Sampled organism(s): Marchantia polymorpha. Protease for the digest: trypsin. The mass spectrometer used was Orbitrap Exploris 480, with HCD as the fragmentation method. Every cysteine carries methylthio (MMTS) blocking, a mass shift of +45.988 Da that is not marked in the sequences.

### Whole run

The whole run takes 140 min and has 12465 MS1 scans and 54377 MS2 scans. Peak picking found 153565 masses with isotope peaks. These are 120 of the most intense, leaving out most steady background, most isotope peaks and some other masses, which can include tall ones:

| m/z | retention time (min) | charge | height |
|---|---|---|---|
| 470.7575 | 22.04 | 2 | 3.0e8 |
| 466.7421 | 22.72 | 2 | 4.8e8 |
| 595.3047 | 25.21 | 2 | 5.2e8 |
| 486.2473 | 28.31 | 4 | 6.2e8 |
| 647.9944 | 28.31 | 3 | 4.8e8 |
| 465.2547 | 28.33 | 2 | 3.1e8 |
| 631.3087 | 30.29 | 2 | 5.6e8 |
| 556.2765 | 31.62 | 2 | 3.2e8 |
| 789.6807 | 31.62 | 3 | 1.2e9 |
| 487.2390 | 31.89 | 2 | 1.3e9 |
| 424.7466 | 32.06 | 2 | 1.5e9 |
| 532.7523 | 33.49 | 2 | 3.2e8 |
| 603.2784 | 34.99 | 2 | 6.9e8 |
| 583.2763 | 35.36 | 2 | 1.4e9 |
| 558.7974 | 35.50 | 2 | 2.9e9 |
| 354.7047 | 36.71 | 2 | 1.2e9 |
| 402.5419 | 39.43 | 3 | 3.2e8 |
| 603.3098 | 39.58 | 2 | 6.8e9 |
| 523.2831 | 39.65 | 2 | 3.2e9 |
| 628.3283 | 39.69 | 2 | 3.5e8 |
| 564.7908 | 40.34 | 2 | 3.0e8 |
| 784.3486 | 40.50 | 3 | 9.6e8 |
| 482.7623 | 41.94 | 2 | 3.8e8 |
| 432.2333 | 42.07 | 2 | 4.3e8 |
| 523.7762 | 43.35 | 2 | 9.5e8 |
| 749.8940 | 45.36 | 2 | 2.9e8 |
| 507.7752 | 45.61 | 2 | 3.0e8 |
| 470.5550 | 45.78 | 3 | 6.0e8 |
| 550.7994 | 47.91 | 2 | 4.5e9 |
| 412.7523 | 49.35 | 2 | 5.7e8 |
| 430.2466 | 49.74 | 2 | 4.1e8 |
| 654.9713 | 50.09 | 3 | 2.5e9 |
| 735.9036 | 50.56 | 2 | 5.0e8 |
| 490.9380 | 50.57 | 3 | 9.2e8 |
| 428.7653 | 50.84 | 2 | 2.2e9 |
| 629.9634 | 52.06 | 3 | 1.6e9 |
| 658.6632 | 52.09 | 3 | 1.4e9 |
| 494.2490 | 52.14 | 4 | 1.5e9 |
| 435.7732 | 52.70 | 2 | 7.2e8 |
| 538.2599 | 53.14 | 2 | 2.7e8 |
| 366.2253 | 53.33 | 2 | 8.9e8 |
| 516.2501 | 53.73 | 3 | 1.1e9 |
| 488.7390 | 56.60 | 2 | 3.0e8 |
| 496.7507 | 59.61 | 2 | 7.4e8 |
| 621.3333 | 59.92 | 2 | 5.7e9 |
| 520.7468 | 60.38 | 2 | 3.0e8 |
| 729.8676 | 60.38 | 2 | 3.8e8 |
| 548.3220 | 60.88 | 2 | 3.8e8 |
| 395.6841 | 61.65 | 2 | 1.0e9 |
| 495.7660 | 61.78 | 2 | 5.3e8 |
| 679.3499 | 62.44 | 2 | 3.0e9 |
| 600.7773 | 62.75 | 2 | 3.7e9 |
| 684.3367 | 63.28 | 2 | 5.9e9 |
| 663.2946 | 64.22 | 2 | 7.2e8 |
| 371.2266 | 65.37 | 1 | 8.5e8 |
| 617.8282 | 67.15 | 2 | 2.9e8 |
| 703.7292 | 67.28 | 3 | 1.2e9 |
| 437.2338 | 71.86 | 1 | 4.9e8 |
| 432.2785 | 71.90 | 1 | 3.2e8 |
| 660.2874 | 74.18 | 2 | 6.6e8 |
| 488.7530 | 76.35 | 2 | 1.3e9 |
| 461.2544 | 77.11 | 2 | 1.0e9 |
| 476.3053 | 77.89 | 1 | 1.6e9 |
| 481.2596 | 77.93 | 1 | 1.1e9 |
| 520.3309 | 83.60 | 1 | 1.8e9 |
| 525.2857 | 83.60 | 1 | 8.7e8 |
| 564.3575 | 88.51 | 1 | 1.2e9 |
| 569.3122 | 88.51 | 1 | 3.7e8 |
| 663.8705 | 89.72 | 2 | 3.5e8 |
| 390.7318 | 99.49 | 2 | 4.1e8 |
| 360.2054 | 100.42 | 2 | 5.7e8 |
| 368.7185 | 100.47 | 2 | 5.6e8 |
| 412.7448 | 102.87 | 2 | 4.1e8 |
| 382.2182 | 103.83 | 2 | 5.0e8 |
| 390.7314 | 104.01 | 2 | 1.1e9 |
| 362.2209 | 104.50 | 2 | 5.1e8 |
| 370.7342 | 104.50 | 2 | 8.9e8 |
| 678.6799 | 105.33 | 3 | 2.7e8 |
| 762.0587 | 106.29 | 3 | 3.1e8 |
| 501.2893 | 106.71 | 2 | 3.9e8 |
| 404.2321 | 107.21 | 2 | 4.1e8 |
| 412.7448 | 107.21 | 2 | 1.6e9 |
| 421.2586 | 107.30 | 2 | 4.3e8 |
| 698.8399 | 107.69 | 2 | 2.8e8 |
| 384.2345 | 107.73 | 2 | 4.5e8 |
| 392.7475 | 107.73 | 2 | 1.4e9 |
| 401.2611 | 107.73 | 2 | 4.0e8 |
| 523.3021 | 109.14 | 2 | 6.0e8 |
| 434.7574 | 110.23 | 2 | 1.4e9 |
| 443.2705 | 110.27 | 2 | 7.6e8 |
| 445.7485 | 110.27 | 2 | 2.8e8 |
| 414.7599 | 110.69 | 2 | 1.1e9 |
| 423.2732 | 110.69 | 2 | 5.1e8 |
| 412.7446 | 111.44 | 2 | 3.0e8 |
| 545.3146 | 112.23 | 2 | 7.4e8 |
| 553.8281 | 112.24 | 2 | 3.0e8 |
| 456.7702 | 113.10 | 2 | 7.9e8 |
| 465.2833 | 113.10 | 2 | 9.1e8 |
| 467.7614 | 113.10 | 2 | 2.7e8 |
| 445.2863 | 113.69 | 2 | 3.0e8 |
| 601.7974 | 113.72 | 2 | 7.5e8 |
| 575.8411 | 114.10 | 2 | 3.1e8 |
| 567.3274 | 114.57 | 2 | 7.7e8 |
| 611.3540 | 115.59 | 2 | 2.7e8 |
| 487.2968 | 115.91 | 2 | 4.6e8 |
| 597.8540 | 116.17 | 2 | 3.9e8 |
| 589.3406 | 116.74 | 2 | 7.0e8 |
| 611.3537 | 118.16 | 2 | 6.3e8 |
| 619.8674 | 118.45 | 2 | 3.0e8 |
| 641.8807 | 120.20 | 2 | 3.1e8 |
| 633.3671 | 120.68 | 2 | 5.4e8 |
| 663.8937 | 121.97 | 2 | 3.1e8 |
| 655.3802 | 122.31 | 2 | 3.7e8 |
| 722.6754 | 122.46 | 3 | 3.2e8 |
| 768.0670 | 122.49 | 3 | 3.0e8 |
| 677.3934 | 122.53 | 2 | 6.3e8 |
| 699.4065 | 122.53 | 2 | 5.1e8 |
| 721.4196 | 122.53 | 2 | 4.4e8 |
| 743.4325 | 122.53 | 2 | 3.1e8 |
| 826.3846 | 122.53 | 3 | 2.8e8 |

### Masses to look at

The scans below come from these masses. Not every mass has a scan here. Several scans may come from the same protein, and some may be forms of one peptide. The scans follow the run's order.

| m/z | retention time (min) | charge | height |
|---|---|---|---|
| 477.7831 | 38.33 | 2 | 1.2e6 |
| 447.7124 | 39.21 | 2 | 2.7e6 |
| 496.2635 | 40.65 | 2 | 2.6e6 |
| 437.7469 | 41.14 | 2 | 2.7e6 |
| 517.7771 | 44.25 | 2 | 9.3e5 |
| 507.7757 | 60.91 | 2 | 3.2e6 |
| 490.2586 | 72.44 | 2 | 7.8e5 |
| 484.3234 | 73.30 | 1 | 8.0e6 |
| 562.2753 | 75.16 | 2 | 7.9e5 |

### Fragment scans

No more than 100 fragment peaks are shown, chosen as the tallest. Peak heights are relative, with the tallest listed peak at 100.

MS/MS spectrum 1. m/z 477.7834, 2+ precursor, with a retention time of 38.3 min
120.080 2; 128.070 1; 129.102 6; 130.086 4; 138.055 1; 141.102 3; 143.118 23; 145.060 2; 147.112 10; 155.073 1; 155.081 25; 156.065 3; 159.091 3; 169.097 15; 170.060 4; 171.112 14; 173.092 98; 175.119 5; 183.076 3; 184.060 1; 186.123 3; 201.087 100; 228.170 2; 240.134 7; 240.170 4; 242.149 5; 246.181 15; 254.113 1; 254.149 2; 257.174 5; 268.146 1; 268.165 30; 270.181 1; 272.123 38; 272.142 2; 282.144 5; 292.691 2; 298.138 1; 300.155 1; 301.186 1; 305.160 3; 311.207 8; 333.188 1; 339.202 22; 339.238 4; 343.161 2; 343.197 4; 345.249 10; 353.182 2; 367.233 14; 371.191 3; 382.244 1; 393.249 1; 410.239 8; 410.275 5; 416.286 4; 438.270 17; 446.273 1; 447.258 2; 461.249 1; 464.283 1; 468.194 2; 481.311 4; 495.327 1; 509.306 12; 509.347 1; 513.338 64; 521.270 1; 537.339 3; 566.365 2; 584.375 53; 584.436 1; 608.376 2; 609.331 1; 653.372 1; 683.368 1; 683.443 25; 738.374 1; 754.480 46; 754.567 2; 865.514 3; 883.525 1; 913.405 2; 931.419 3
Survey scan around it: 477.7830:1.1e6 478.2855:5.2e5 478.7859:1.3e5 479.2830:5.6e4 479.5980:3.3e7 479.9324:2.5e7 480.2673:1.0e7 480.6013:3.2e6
Candidate peptides:
1. AEAVAPAVVK [very high, 99%]
From: Uncharacterized protein (Mp_7g16010, A0AAF6C062)
Peak identities: 129.102 = y1-H2O, 130.086 = y1-NH3, 141.102 = AP-CO internal, 143.118 = AV-CO internal, 147.112 = y1, 169.097 = AP internal, 171.112 = AV internal, 173.092 = a2, 183.076 = b2-H2O, 201.087 = b2, 228.170 = y2-H2O, 240.134 = APA internal, 242.149 = AVA internal, 246.181 = y2, 254.113 = b3-H2O, 257.174 = y5(2+), 268.165 = VAP internal, 270.181 = AVV internal, 272.123 = b3, 282.144 = EAV-H2O internal, 292.691 = y6(2+), 300.155 = EAV internal, 339.202 = AVAP internal, 343.197 = a4, 345.249 = y3, 353.182 = b4-H2O, 367.233 = PAVV internal, 371.191 = b4, 416.286 = y4, 513.338 = y5, 521.270 = b6-H2O, 584.375 = y6, 683.443 = y7, 754.480 = y8, 865.514 = y9-H2O, 883.525 = y9

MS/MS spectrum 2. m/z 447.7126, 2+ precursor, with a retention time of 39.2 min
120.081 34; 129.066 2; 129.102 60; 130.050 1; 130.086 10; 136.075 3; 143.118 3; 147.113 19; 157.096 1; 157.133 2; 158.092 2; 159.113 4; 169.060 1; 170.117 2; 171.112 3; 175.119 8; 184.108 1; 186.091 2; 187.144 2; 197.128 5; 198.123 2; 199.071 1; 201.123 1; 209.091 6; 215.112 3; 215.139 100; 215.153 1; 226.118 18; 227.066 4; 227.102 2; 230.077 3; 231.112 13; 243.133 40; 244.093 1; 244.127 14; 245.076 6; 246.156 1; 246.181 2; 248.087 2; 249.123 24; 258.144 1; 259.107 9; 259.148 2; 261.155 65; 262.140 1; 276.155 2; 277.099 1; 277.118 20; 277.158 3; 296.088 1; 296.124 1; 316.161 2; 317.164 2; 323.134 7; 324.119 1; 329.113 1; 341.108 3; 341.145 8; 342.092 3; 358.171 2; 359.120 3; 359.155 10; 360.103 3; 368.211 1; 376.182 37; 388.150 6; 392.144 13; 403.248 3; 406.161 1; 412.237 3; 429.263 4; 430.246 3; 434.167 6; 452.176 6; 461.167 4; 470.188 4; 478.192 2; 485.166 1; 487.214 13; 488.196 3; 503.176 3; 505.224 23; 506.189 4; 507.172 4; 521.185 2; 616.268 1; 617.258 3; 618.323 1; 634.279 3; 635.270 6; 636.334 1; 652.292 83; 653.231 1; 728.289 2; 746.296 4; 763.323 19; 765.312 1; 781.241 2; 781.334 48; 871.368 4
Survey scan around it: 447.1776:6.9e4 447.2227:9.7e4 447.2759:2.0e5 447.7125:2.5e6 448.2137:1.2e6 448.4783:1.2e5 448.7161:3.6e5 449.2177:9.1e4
Candidate peptides:
1. IEFEDNK [very high, 99%]
From: Lipid-A-disaccharide synthase (AXG93_4698s1310, A0A176VHY0)
Peak identities: 120.081 = F immonium, 129.102 = y1-H2O, 130.086 = y1-NH3, 147.113 = y1, 215.139 = a2, 227.066 = ED-H2O internal, 230.077 = DN internal, 243.133 = b2, 244.127 = y2-NH3, 245.076 = ED internal, 249.123 = EF-CO internal, 259.107 = EF-H2O internal, 261.155 = y2, 277.118 = EF internal, 341.108 = EDN-H2O internal, 358.171 = y3-H2O, 359.120 = EDN internal, 359.155 = y3-NH3, 376.182 = y3, 388.150 = EFE-H2O internal, 392.144 = FED internal, 406.161 = EFE internal, 487.214 = y4-H2O, 488.196 = y4-NH3, 505.224 = y4, 506.189 = FEDN internal, 521.185 = EFED internal, 635.270 = y5-NH3, 652.292 = y5, 763.323 = y6-H2O, 781.334 = y6

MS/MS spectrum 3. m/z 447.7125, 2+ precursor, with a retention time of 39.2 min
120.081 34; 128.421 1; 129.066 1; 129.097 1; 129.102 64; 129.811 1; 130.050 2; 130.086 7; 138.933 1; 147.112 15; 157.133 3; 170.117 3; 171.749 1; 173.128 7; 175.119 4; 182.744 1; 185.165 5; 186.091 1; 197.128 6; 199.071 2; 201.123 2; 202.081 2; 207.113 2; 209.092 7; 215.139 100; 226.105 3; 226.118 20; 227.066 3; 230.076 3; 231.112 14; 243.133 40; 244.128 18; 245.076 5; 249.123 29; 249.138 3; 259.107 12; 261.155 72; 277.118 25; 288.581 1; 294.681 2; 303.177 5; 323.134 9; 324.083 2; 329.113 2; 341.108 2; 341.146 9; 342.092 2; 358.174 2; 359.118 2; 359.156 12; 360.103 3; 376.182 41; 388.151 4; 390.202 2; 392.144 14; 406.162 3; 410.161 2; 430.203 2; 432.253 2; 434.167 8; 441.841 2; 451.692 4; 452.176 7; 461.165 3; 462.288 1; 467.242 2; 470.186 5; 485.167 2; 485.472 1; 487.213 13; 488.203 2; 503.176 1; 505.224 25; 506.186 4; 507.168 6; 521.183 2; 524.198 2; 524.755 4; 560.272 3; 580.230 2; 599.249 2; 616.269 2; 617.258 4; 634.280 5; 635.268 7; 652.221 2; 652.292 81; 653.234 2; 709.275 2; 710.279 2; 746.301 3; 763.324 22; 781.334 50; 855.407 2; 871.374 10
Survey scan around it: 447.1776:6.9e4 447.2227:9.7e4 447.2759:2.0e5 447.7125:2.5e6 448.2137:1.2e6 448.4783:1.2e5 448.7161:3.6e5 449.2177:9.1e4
Same precursor as scan 2 and at about the same time. Recurring here: scan 2's b2, y1, y2, y3, y4, y5 and y6.
Candidate peptides:
1. IEFEDNK [very high, 99%]
From: Lipid-A-disaccharide synthase (AXG93_4698s1310, A0A176VHY0)
Peak identities: 120.081 = F immonium, 129.102 = y1-H2O, 130.086 = y1-NH3, 147.112 = y1, 202.081 = DN-CO internal, 215.139 = a2, 227.066 = ED-H2O internal, 230.076 = DN internal, 243.133 = b2, 244.128 = y2-NH3, 245.076 = ED internal, 249.123 = EF-CO internal, 259.107 = EF-H2O internal, 261.155 = y2, 277.118 = EF internal, 341.108 = EDN-H2O internal, 358.174 = y3-H2O, 359.118 = EDN internal, 359.156 = y3-NH3, 376.182 = y3, 388.151 = EFE-H2O internal, 390.202 = b3, 392.144 = FED internal, 406.162 = EFE internal, 487.213 = y4-H2O, 505.224 = y4, 506.186 = FEDN internal, 521.183 = EFED internal, 635.268 = y5-NH3, 652.292 = y5, 763.324 = y6-H2O, 781.334 = y6

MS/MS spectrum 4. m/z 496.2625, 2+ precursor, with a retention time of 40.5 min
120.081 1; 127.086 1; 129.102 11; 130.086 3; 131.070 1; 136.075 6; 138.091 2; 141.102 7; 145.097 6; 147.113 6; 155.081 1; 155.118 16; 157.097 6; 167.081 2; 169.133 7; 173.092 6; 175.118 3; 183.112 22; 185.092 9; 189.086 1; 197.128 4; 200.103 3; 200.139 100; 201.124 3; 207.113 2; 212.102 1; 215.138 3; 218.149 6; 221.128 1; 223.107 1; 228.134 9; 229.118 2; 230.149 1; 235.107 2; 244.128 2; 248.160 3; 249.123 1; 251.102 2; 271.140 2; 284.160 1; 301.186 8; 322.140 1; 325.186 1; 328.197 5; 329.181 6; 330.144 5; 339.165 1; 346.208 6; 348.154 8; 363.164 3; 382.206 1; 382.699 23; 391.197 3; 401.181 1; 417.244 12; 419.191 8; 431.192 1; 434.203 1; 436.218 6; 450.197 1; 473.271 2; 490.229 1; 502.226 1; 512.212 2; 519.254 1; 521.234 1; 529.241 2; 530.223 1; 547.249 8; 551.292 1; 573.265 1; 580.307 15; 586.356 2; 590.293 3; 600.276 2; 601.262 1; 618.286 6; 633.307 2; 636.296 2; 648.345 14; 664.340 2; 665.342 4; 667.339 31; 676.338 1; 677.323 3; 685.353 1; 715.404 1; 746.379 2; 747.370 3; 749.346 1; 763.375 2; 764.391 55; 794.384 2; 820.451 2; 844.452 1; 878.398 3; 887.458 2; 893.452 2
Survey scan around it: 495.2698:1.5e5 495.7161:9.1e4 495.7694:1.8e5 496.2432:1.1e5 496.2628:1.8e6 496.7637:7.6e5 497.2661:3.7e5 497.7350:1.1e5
Candidate peptides:
1. NLPSYAQAK [very high, 99%]
From: Lipid-A-disaccharide synthase (AXG93_4698s1310, A0A176VHY0)
Peak identities: 129.102 = y1-H2O, 130.086 = y1-NH3, 136.075 = Y immonium, 147.113 = y1, 157.097 = PS-CO internal, 167.081 = PS-H2O internal, 185.092 = PS internal, 200.103 = AQ internal, 200.139 = a2, 201.124 = y2-NH3, 207.113 = YA-CO internal, 218.149 = y2, 223.107 = SY-CO internal, 228.134 = b2, 235.107 = YA internal, 251.102 = SY internal, 271.140 = AQA internal, 322.140 = SYA internal, 325.186 = b3, 328.197 = y3-H2O, 329.181 = y3-NH3, 330.144 = PSY-H2O internal, 346.208 = y3, 348.154 = PSY internal, 363.164 = YAQ internal, 382.699 = y7(2+), 417.244 = y4, 419.191 = PSYA internal, 434.203 = YAQA internal, 450.197 = SYAQ internal, 547.249 = PSYAQ internal, 580.307 = y5, 618.286 = PSYAQA internal, 667.339 = y6, 746.379 = y7-H2O, 747.370 = y7-NH3, 764.391 = y7
Likely also present: TAAYIATPGK, 2+, precursor 496.77. Ions: 173.092 = b2, 244.128 = b3, 301.186 = y3, 473.271 = y5, 586.356 = y6, 820.451 = y8

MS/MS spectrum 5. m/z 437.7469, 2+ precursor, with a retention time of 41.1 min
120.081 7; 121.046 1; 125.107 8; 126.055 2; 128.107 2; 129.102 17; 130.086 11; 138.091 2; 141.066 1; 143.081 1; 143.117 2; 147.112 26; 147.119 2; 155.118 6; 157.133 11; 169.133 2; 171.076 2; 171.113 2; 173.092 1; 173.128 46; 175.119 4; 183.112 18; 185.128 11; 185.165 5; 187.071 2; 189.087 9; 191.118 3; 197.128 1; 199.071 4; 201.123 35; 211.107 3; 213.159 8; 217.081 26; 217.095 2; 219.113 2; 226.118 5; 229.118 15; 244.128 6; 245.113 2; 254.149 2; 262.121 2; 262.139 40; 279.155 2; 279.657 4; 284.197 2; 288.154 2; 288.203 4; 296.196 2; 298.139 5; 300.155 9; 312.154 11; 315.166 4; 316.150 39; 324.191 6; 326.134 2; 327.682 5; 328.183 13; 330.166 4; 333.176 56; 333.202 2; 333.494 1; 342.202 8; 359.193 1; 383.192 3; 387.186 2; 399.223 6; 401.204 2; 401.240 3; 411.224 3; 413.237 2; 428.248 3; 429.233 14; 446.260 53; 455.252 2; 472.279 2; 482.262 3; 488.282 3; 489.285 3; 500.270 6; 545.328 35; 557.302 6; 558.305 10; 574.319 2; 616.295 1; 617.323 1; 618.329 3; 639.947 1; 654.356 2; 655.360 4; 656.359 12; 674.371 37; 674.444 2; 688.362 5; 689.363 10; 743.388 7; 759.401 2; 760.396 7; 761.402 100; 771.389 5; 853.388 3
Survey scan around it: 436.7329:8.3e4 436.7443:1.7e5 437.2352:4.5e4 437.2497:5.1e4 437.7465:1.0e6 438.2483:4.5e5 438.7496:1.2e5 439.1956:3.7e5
Candidate peptides:
1. LSEVLADK [very high, 99%]
From: Lipid-A-disaccharide synthase (AXG93_4698s1310, A0A176VHY0)
Peak identities: 129.102 = y1-H2O, 130.086 = y1-NH3, 147.112 = y1, 157.133 = LA-CO internal, 173.128 = a2, 183.112 = b2-H2O, 185.128 = LA internal, 185.165 = VL-CO internal, 187.071 = AD internal, 189.087 = SE-CO internal, 199.071 = SE-H2O internal, 201.123 = b2, 211.107 = EV-H2O internal, 213.159 = VL internal, 217.081 = SE internal, 229.118 = EV internal, 244.128 = y2-H2O, 245.113 = y2-NH3, 262.139 = y2, 284.197 = VLA internal, 300.155 = LAD internal, 312.154 = b3-H2O, 315.166 = y3-H2O, 316.150 = y3-NH3, 324.191 = EVL-H2O internal, 330.166 = b3, 333.176 = y3, 342.202 = EVL internal, 399.223 = VLAD internal, 401.240 = a4, 411.224 = b4-H2O, 413.237 = EVLA internal, 428.248 = y4-H2O, 429.233 = b4, 446.260 = y4, 545.328 = y5, 656.359 = y6-H2O, 674.371 = y6, 743.388 = y7-H2O, 761.402 = y7

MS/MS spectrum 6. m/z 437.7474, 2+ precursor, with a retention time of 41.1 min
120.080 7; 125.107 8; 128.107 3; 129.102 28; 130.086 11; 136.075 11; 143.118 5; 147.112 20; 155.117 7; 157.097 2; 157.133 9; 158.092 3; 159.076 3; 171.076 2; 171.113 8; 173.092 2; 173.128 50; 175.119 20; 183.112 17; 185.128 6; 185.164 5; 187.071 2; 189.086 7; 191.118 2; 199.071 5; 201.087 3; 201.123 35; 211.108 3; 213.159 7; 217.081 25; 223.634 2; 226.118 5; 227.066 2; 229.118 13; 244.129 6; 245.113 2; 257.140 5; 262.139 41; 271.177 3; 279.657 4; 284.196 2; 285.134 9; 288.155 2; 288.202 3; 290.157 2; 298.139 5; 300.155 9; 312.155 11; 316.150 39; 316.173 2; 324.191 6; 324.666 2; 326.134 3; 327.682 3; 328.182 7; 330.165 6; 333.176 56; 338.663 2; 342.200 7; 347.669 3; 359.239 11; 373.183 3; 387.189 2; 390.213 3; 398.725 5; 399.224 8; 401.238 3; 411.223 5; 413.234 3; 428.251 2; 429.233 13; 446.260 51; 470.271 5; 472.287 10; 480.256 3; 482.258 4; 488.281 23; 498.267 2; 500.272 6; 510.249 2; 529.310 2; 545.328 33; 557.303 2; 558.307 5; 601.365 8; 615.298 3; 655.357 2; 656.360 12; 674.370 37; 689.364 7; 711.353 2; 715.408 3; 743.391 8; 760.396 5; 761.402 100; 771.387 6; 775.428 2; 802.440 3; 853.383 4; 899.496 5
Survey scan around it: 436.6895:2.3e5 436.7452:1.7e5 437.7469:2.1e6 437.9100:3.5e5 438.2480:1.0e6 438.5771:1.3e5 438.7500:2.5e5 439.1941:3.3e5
Same precursor as scan 5 and at about the same time. Shared peaks include scan 5's b4, y1, y2, y3, y4, y5, y6 and y7.
Candidate peptides:
1. LSEVLADK [very high, 99%]
From: Lipid-A-disaccharide synthase (AXG93_4698s1310, A0A176VHY0)
Peak identities: 129.102 = y1-H2O, 130.086 = y1-NH3, 147.112 = y1, 157.133 = LA-CO internal, 159.076 = AD-CO internal, 173.128 = a2, 183.112 = b2-H2O, 185.128 = LA internal, 185.164 = VL-CO internal, 187.071 = AD internal, 189.086 = SE-CO internal, 199.071 = SE-H2O internal, 201.123 = b2, 211.108 = EV-H2O internal, 213.159 = VL internal, 217.081 = SE internal, 223.634 = y4(2+), 229.118 = EV internal, 244.129 = y2-H2O, 245.113 = y2-NH3, 262.139 = y2, 284.196 = VLA internal, 300.155 = LAD internal, 312.155 = b3-H2O, 316.150 = y3-NH3, 324.191 = EVL-H2O internal, 330.165 = b3, 333.176 = y3, 342.200 = EVL internal, 399.224 = VLAD internal, 401.238 = a4, 411.223 = b4-H2O, 428.251 = y4-H2O, 429.233 = b4, 446.260 = y4, 545.328 = y5, 656.360 = y6-H2O, 674.370 = y6, 743.391 = y7-H2O, 761.402 = y7

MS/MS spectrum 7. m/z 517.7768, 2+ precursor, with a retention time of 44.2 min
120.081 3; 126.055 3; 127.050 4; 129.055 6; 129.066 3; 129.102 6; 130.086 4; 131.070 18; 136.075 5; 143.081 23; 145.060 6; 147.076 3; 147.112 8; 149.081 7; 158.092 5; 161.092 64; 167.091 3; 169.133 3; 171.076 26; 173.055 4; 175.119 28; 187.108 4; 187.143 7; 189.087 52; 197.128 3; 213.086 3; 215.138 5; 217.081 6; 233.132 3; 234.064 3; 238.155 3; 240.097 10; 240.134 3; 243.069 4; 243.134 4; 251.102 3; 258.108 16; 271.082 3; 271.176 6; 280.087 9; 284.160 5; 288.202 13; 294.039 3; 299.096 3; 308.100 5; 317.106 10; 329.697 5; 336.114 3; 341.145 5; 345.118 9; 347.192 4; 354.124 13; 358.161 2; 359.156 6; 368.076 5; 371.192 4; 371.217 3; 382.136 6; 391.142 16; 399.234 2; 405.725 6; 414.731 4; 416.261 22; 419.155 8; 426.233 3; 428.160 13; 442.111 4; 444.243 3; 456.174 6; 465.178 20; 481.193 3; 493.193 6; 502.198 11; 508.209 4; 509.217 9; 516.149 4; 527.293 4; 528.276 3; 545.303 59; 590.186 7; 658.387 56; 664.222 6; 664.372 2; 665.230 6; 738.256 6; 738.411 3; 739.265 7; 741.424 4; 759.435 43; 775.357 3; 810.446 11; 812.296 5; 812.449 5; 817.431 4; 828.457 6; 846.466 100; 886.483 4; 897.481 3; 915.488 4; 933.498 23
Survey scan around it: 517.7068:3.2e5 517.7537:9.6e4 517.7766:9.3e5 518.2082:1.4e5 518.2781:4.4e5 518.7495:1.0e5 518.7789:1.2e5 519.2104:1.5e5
Candidate peptides:
1. TSSTLEQLR [very high, 99%]
From: Uncharacterized protein (Mp_7g16010, A0AAF6C062)
Peak identities: 158.092 = y1-NH3, 161.092 = a2, 171.076 = b2-H2O, 175.119 = y1, 187.143 = TL-CO internal, 189.087 = b2, 197.128 = TL-H2O internal, 215.138 = TL internal, 243.134 = LE internal, 258.108 = b3-H2O, 271.176 = y2-NH3, 288.202 = y2, 329.697 = y5(2+), 359.156 = b4-H2O, 371.192 = LEQ internal, 371.217 = y6-H2O(2+), 399.234 = y3-NH3, 414.731 = y7-H2O(2+), 416.261 = y3, 527.293 = y4-H2O, 528.276 = y4-NH3, 545.303 = y4, 658.387 = y5, 741.424 = y6-H2O, 759.435 = y6, 828.457 = y7-H2O, 846.466 = y7, 915.488 = y8-H2O, 933.498 = y8

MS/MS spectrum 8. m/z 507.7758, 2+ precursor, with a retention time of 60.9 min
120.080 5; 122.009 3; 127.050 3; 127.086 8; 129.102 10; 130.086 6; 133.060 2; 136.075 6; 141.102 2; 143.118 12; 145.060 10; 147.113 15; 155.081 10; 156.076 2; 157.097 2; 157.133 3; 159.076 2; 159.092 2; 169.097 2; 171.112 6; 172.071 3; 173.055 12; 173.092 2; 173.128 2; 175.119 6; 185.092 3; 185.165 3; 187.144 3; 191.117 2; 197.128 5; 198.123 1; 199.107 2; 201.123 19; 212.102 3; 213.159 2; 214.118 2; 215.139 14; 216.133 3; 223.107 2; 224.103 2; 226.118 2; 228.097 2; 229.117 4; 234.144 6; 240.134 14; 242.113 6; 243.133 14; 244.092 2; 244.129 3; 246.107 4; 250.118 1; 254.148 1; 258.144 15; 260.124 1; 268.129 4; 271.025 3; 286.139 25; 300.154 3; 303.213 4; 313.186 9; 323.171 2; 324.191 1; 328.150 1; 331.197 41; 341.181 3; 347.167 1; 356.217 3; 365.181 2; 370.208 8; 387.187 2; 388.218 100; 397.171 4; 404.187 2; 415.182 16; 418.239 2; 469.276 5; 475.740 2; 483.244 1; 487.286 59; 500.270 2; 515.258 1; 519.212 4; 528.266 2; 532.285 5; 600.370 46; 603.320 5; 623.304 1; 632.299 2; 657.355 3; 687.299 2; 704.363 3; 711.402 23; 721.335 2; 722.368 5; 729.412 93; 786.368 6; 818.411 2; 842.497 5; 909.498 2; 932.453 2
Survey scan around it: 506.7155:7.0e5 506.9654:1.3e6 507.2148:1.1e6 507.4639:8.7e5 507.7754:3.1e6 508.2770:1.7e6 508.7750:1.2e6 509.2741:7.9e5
Candidate peptides:
1. DGIEIVGPSK [very high, 99%]
From: Lipid-A-disaccharide synthase (AXG93_4698s1310, A0A176VHY0)
Peak identities: 127.086 = GP-CO internal, 129.102 = y1-H2O, 130.086 = y1-NH3, 143.118 = GI-CO internal, 145.060 = a2, 147.113 = y1, 155.081 = GP internal, 157.097 = VG internal, 171.112 = GI internal, 173.055 = b2, 185.092 = PS internal, 185.165 = IV-CO internal, 213.159 = IV internal, 215.139 = IE-CO internal, 216.133 = y2-H2O, 224.103 = GPS-H2O internal, 234.144 = y2, 242.113 = GPS internal, 243.133 = IE internal, 254.148 = VGP internal, 258.144 = a3, 268.129 = b3-H2O, 286.139 = b3, 300.154 = GIE internal, 313.186 = y3-H2O, 331.197 = y3, 341.181 = VGPS internal, 356.217 = IEI internal, 370.208 = y4-H2O, 387.187 = a4, 388.218 = y4, 397.171 = b4-H2O, 415.182 = b4, 469.276 = y5-H2O, 487.286 = y5, 500.270 = a5, 528.266 = b5, 600.370 = y6, 711.402 = y7-H2O, 729.412 = y7, 842.497 = y8

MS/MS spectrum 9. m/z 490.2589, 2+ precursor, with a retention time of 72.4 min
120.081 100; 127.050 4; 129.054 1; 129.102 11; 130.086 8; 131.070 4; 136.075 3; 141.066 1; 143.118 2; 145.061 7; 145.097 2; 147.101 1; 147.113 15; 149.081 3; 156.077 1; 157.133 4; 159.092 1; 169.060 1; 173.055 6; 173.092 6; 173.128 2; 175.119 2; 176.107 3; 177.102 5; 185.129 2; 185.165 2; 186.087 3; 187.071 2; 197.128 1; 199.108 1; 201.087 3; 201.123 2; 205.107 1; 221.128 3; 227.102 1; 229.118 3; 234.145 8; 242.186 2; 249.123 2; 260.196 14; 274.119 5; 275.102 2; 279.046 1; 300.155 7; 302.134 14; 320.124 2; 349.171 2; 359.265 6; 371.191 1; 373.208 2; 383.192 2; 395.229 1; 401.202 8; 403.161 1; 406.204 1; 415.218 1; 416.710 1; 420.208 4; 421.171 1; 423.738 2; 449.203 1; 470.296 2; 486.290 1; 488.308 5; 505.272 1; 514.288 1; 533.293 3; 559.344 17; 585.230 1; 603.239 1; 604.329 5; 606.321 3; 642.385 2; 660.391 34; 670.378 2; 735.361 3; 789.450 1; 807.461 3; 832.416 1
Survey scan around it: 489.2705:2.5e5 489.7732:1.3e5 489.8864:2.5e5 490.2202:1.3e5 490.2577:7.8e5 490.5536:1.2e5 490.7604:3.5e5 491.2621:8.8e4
Candidate peptides:
1. DGFTAEVLK [very high, 99%]
From: Lipid-A-disaccharide synthase (AXG93_4698s1310, A0A176VHY0)
Peak identities: 120.081 = F immonium, 129.102 = y1-H2O, 130.086 = y1-NH3, 145.061 = a2, 145.097 = TA-CO internal, 147.113 = y1, 173.055 = b2, 173.092 = TA internal, 201.087 = AE internal, 201.123 = EV-CO internal, 221.128 = FT-CO internal, 229.118 = EV internal, 242.186 = y2-H2O, 249.123 = FT internal, 260.196 = y2, 300.155 = AEV internal, 302.134 = TAE internal, 320.124 = b3, 359.265 = y3, 395.229 = y7-H2O(2+), 401.202 = TAEV internal, 403.161 = b4-H2O, 421.171 = b4, 423.738 = y8-H2O(2+), 449.203 = FTAE internal, 470.296 = y4-H2O, 488.308 = y4, 559.344 = y5, 603.239 = b6-H2O, 642.385 = y6-H2O, 660.391 = y6, 789.450 = y7-H2O, 807.461 = y7

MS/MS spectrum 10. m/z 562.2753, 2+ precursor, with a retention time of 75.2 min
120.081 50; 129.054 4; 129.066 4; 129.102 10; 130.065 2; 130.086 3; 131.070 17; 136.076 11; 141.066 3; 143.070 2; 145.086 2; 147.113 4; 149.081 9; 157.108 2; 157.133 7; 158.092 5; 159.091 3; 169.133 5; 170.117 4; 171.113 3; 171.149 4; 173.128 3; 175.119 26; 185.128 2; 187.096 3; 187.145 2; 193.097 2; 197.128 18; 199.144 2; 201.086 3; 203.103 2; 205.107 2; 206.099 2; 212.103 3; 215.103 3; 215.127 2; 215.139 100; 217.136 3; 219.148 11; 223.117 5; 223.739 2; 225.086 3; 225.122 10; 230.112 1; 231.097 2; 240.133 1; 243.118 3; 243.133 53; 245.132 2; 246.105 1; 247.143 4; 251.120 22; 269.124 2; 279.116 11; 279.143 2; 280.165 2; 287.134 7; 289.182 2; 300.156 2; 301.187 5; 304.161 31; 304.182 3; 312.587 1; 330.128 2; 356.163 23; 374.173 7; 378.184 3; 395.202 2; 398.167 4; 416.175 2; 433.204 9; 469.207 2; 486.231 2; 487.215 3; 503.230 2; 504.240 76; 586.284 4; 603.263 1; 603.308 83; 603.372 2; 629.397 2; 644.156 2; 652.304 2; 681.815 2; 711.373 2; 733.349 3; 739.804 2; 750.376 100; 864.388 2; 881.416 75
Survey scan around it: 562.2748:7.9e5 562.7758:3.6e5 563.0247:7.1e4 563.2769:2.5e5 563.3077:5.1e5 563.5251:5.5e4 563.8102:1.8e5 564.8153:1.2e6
Candidate peptides:
1. ELMFVAEER [very high, 99%]
From: Lipid-A-disaccharide synthase (AXG93_4698s1310, A0A176VHY0)
Peak identities: 120.081 = F immonium, 157.108 = y1-H2O, 158.092 = y1-NH3, 171.113 = VA internal, 175.119 = y1, 201.086 = AE internal, 215.139 = a2, 217.136 = LM-CO internal, 219.148 = FV-CO internal, 225.122 = b2-H2O, 243.133 = b2, 245.132 = LM internal, 247.143 = FV internal, 251.120 = MF-CO internal, 279.116 = MF internal, 287.134 = y2-NH3, 300.156 = VAE internal, 304.161 = y2, 330.128 = AEE internal, 356.163 = b3-H2O, 374.173 = b3, 378.184 = MFV internal, 416.175 = y3-NH3, 433.204 = y3, 486.231 = y4-H2O, 487.215 = y4-NH3, 503.230 = b4-H2O, 504.240 = y4, 586.284 = y5-NH3, 603.308 = y5, 733.349 = y6-NH3, 750.376 = y6, 864.388 = y7-NH3, 881.416 = y7

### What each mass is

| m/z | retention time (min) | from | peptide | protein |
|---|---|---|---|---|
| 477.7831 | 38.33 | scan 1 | AEAVAPAVVK | Uncharacterized protein (A0AAF6C062) |
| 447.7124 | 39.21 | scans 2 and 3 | IEFEDNK | Lipid-A-disaccharide synthase (A0A176VHY0) |
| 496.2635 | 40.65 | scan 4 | NLPSYAQAK | Lipid-A-disaccharide synthase (A0A176VHY0) |
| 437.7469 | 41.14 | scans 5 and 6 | LSEVLADK | Lipid-A-disaccharide synthase (A0A176VHY0) |
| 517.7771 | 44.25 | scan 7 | TSSTLEQLR | Uncharacterized protein (A0AAF6C062) |
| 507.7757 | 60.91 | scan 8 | DGIEIVGPSK | Lipid-A-disaccharide synthase (A0A176VHY0) |
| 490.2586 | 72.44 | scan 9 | DGFTAEVLK | Lipid-A-disaccharide synthase (A0A176VHY0) |
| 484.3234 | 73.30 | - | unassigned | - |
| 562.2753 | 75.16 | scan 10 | ELMFVAEER | Lipid-A-disaccharide synthase (A0A176VHY0) |

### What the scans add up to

- Scans 1 and 7: 2 peptides of Uncharacterized protein (Mp_7g16010, A0AAF6C062). These scans cover residues 14-23 and 596-604 of its 661 residues.
- Scans 2, 3, 4, 5, 6, 8, 9 and 10: 6 peptides of Lipid-A-disaccharide synthase (AXG93_4698s1310, A0A176VHY0). These scans cover residues 93-99, 128-136, 157-166, 297-305, 307-315 and 526-533 of its 569 residues.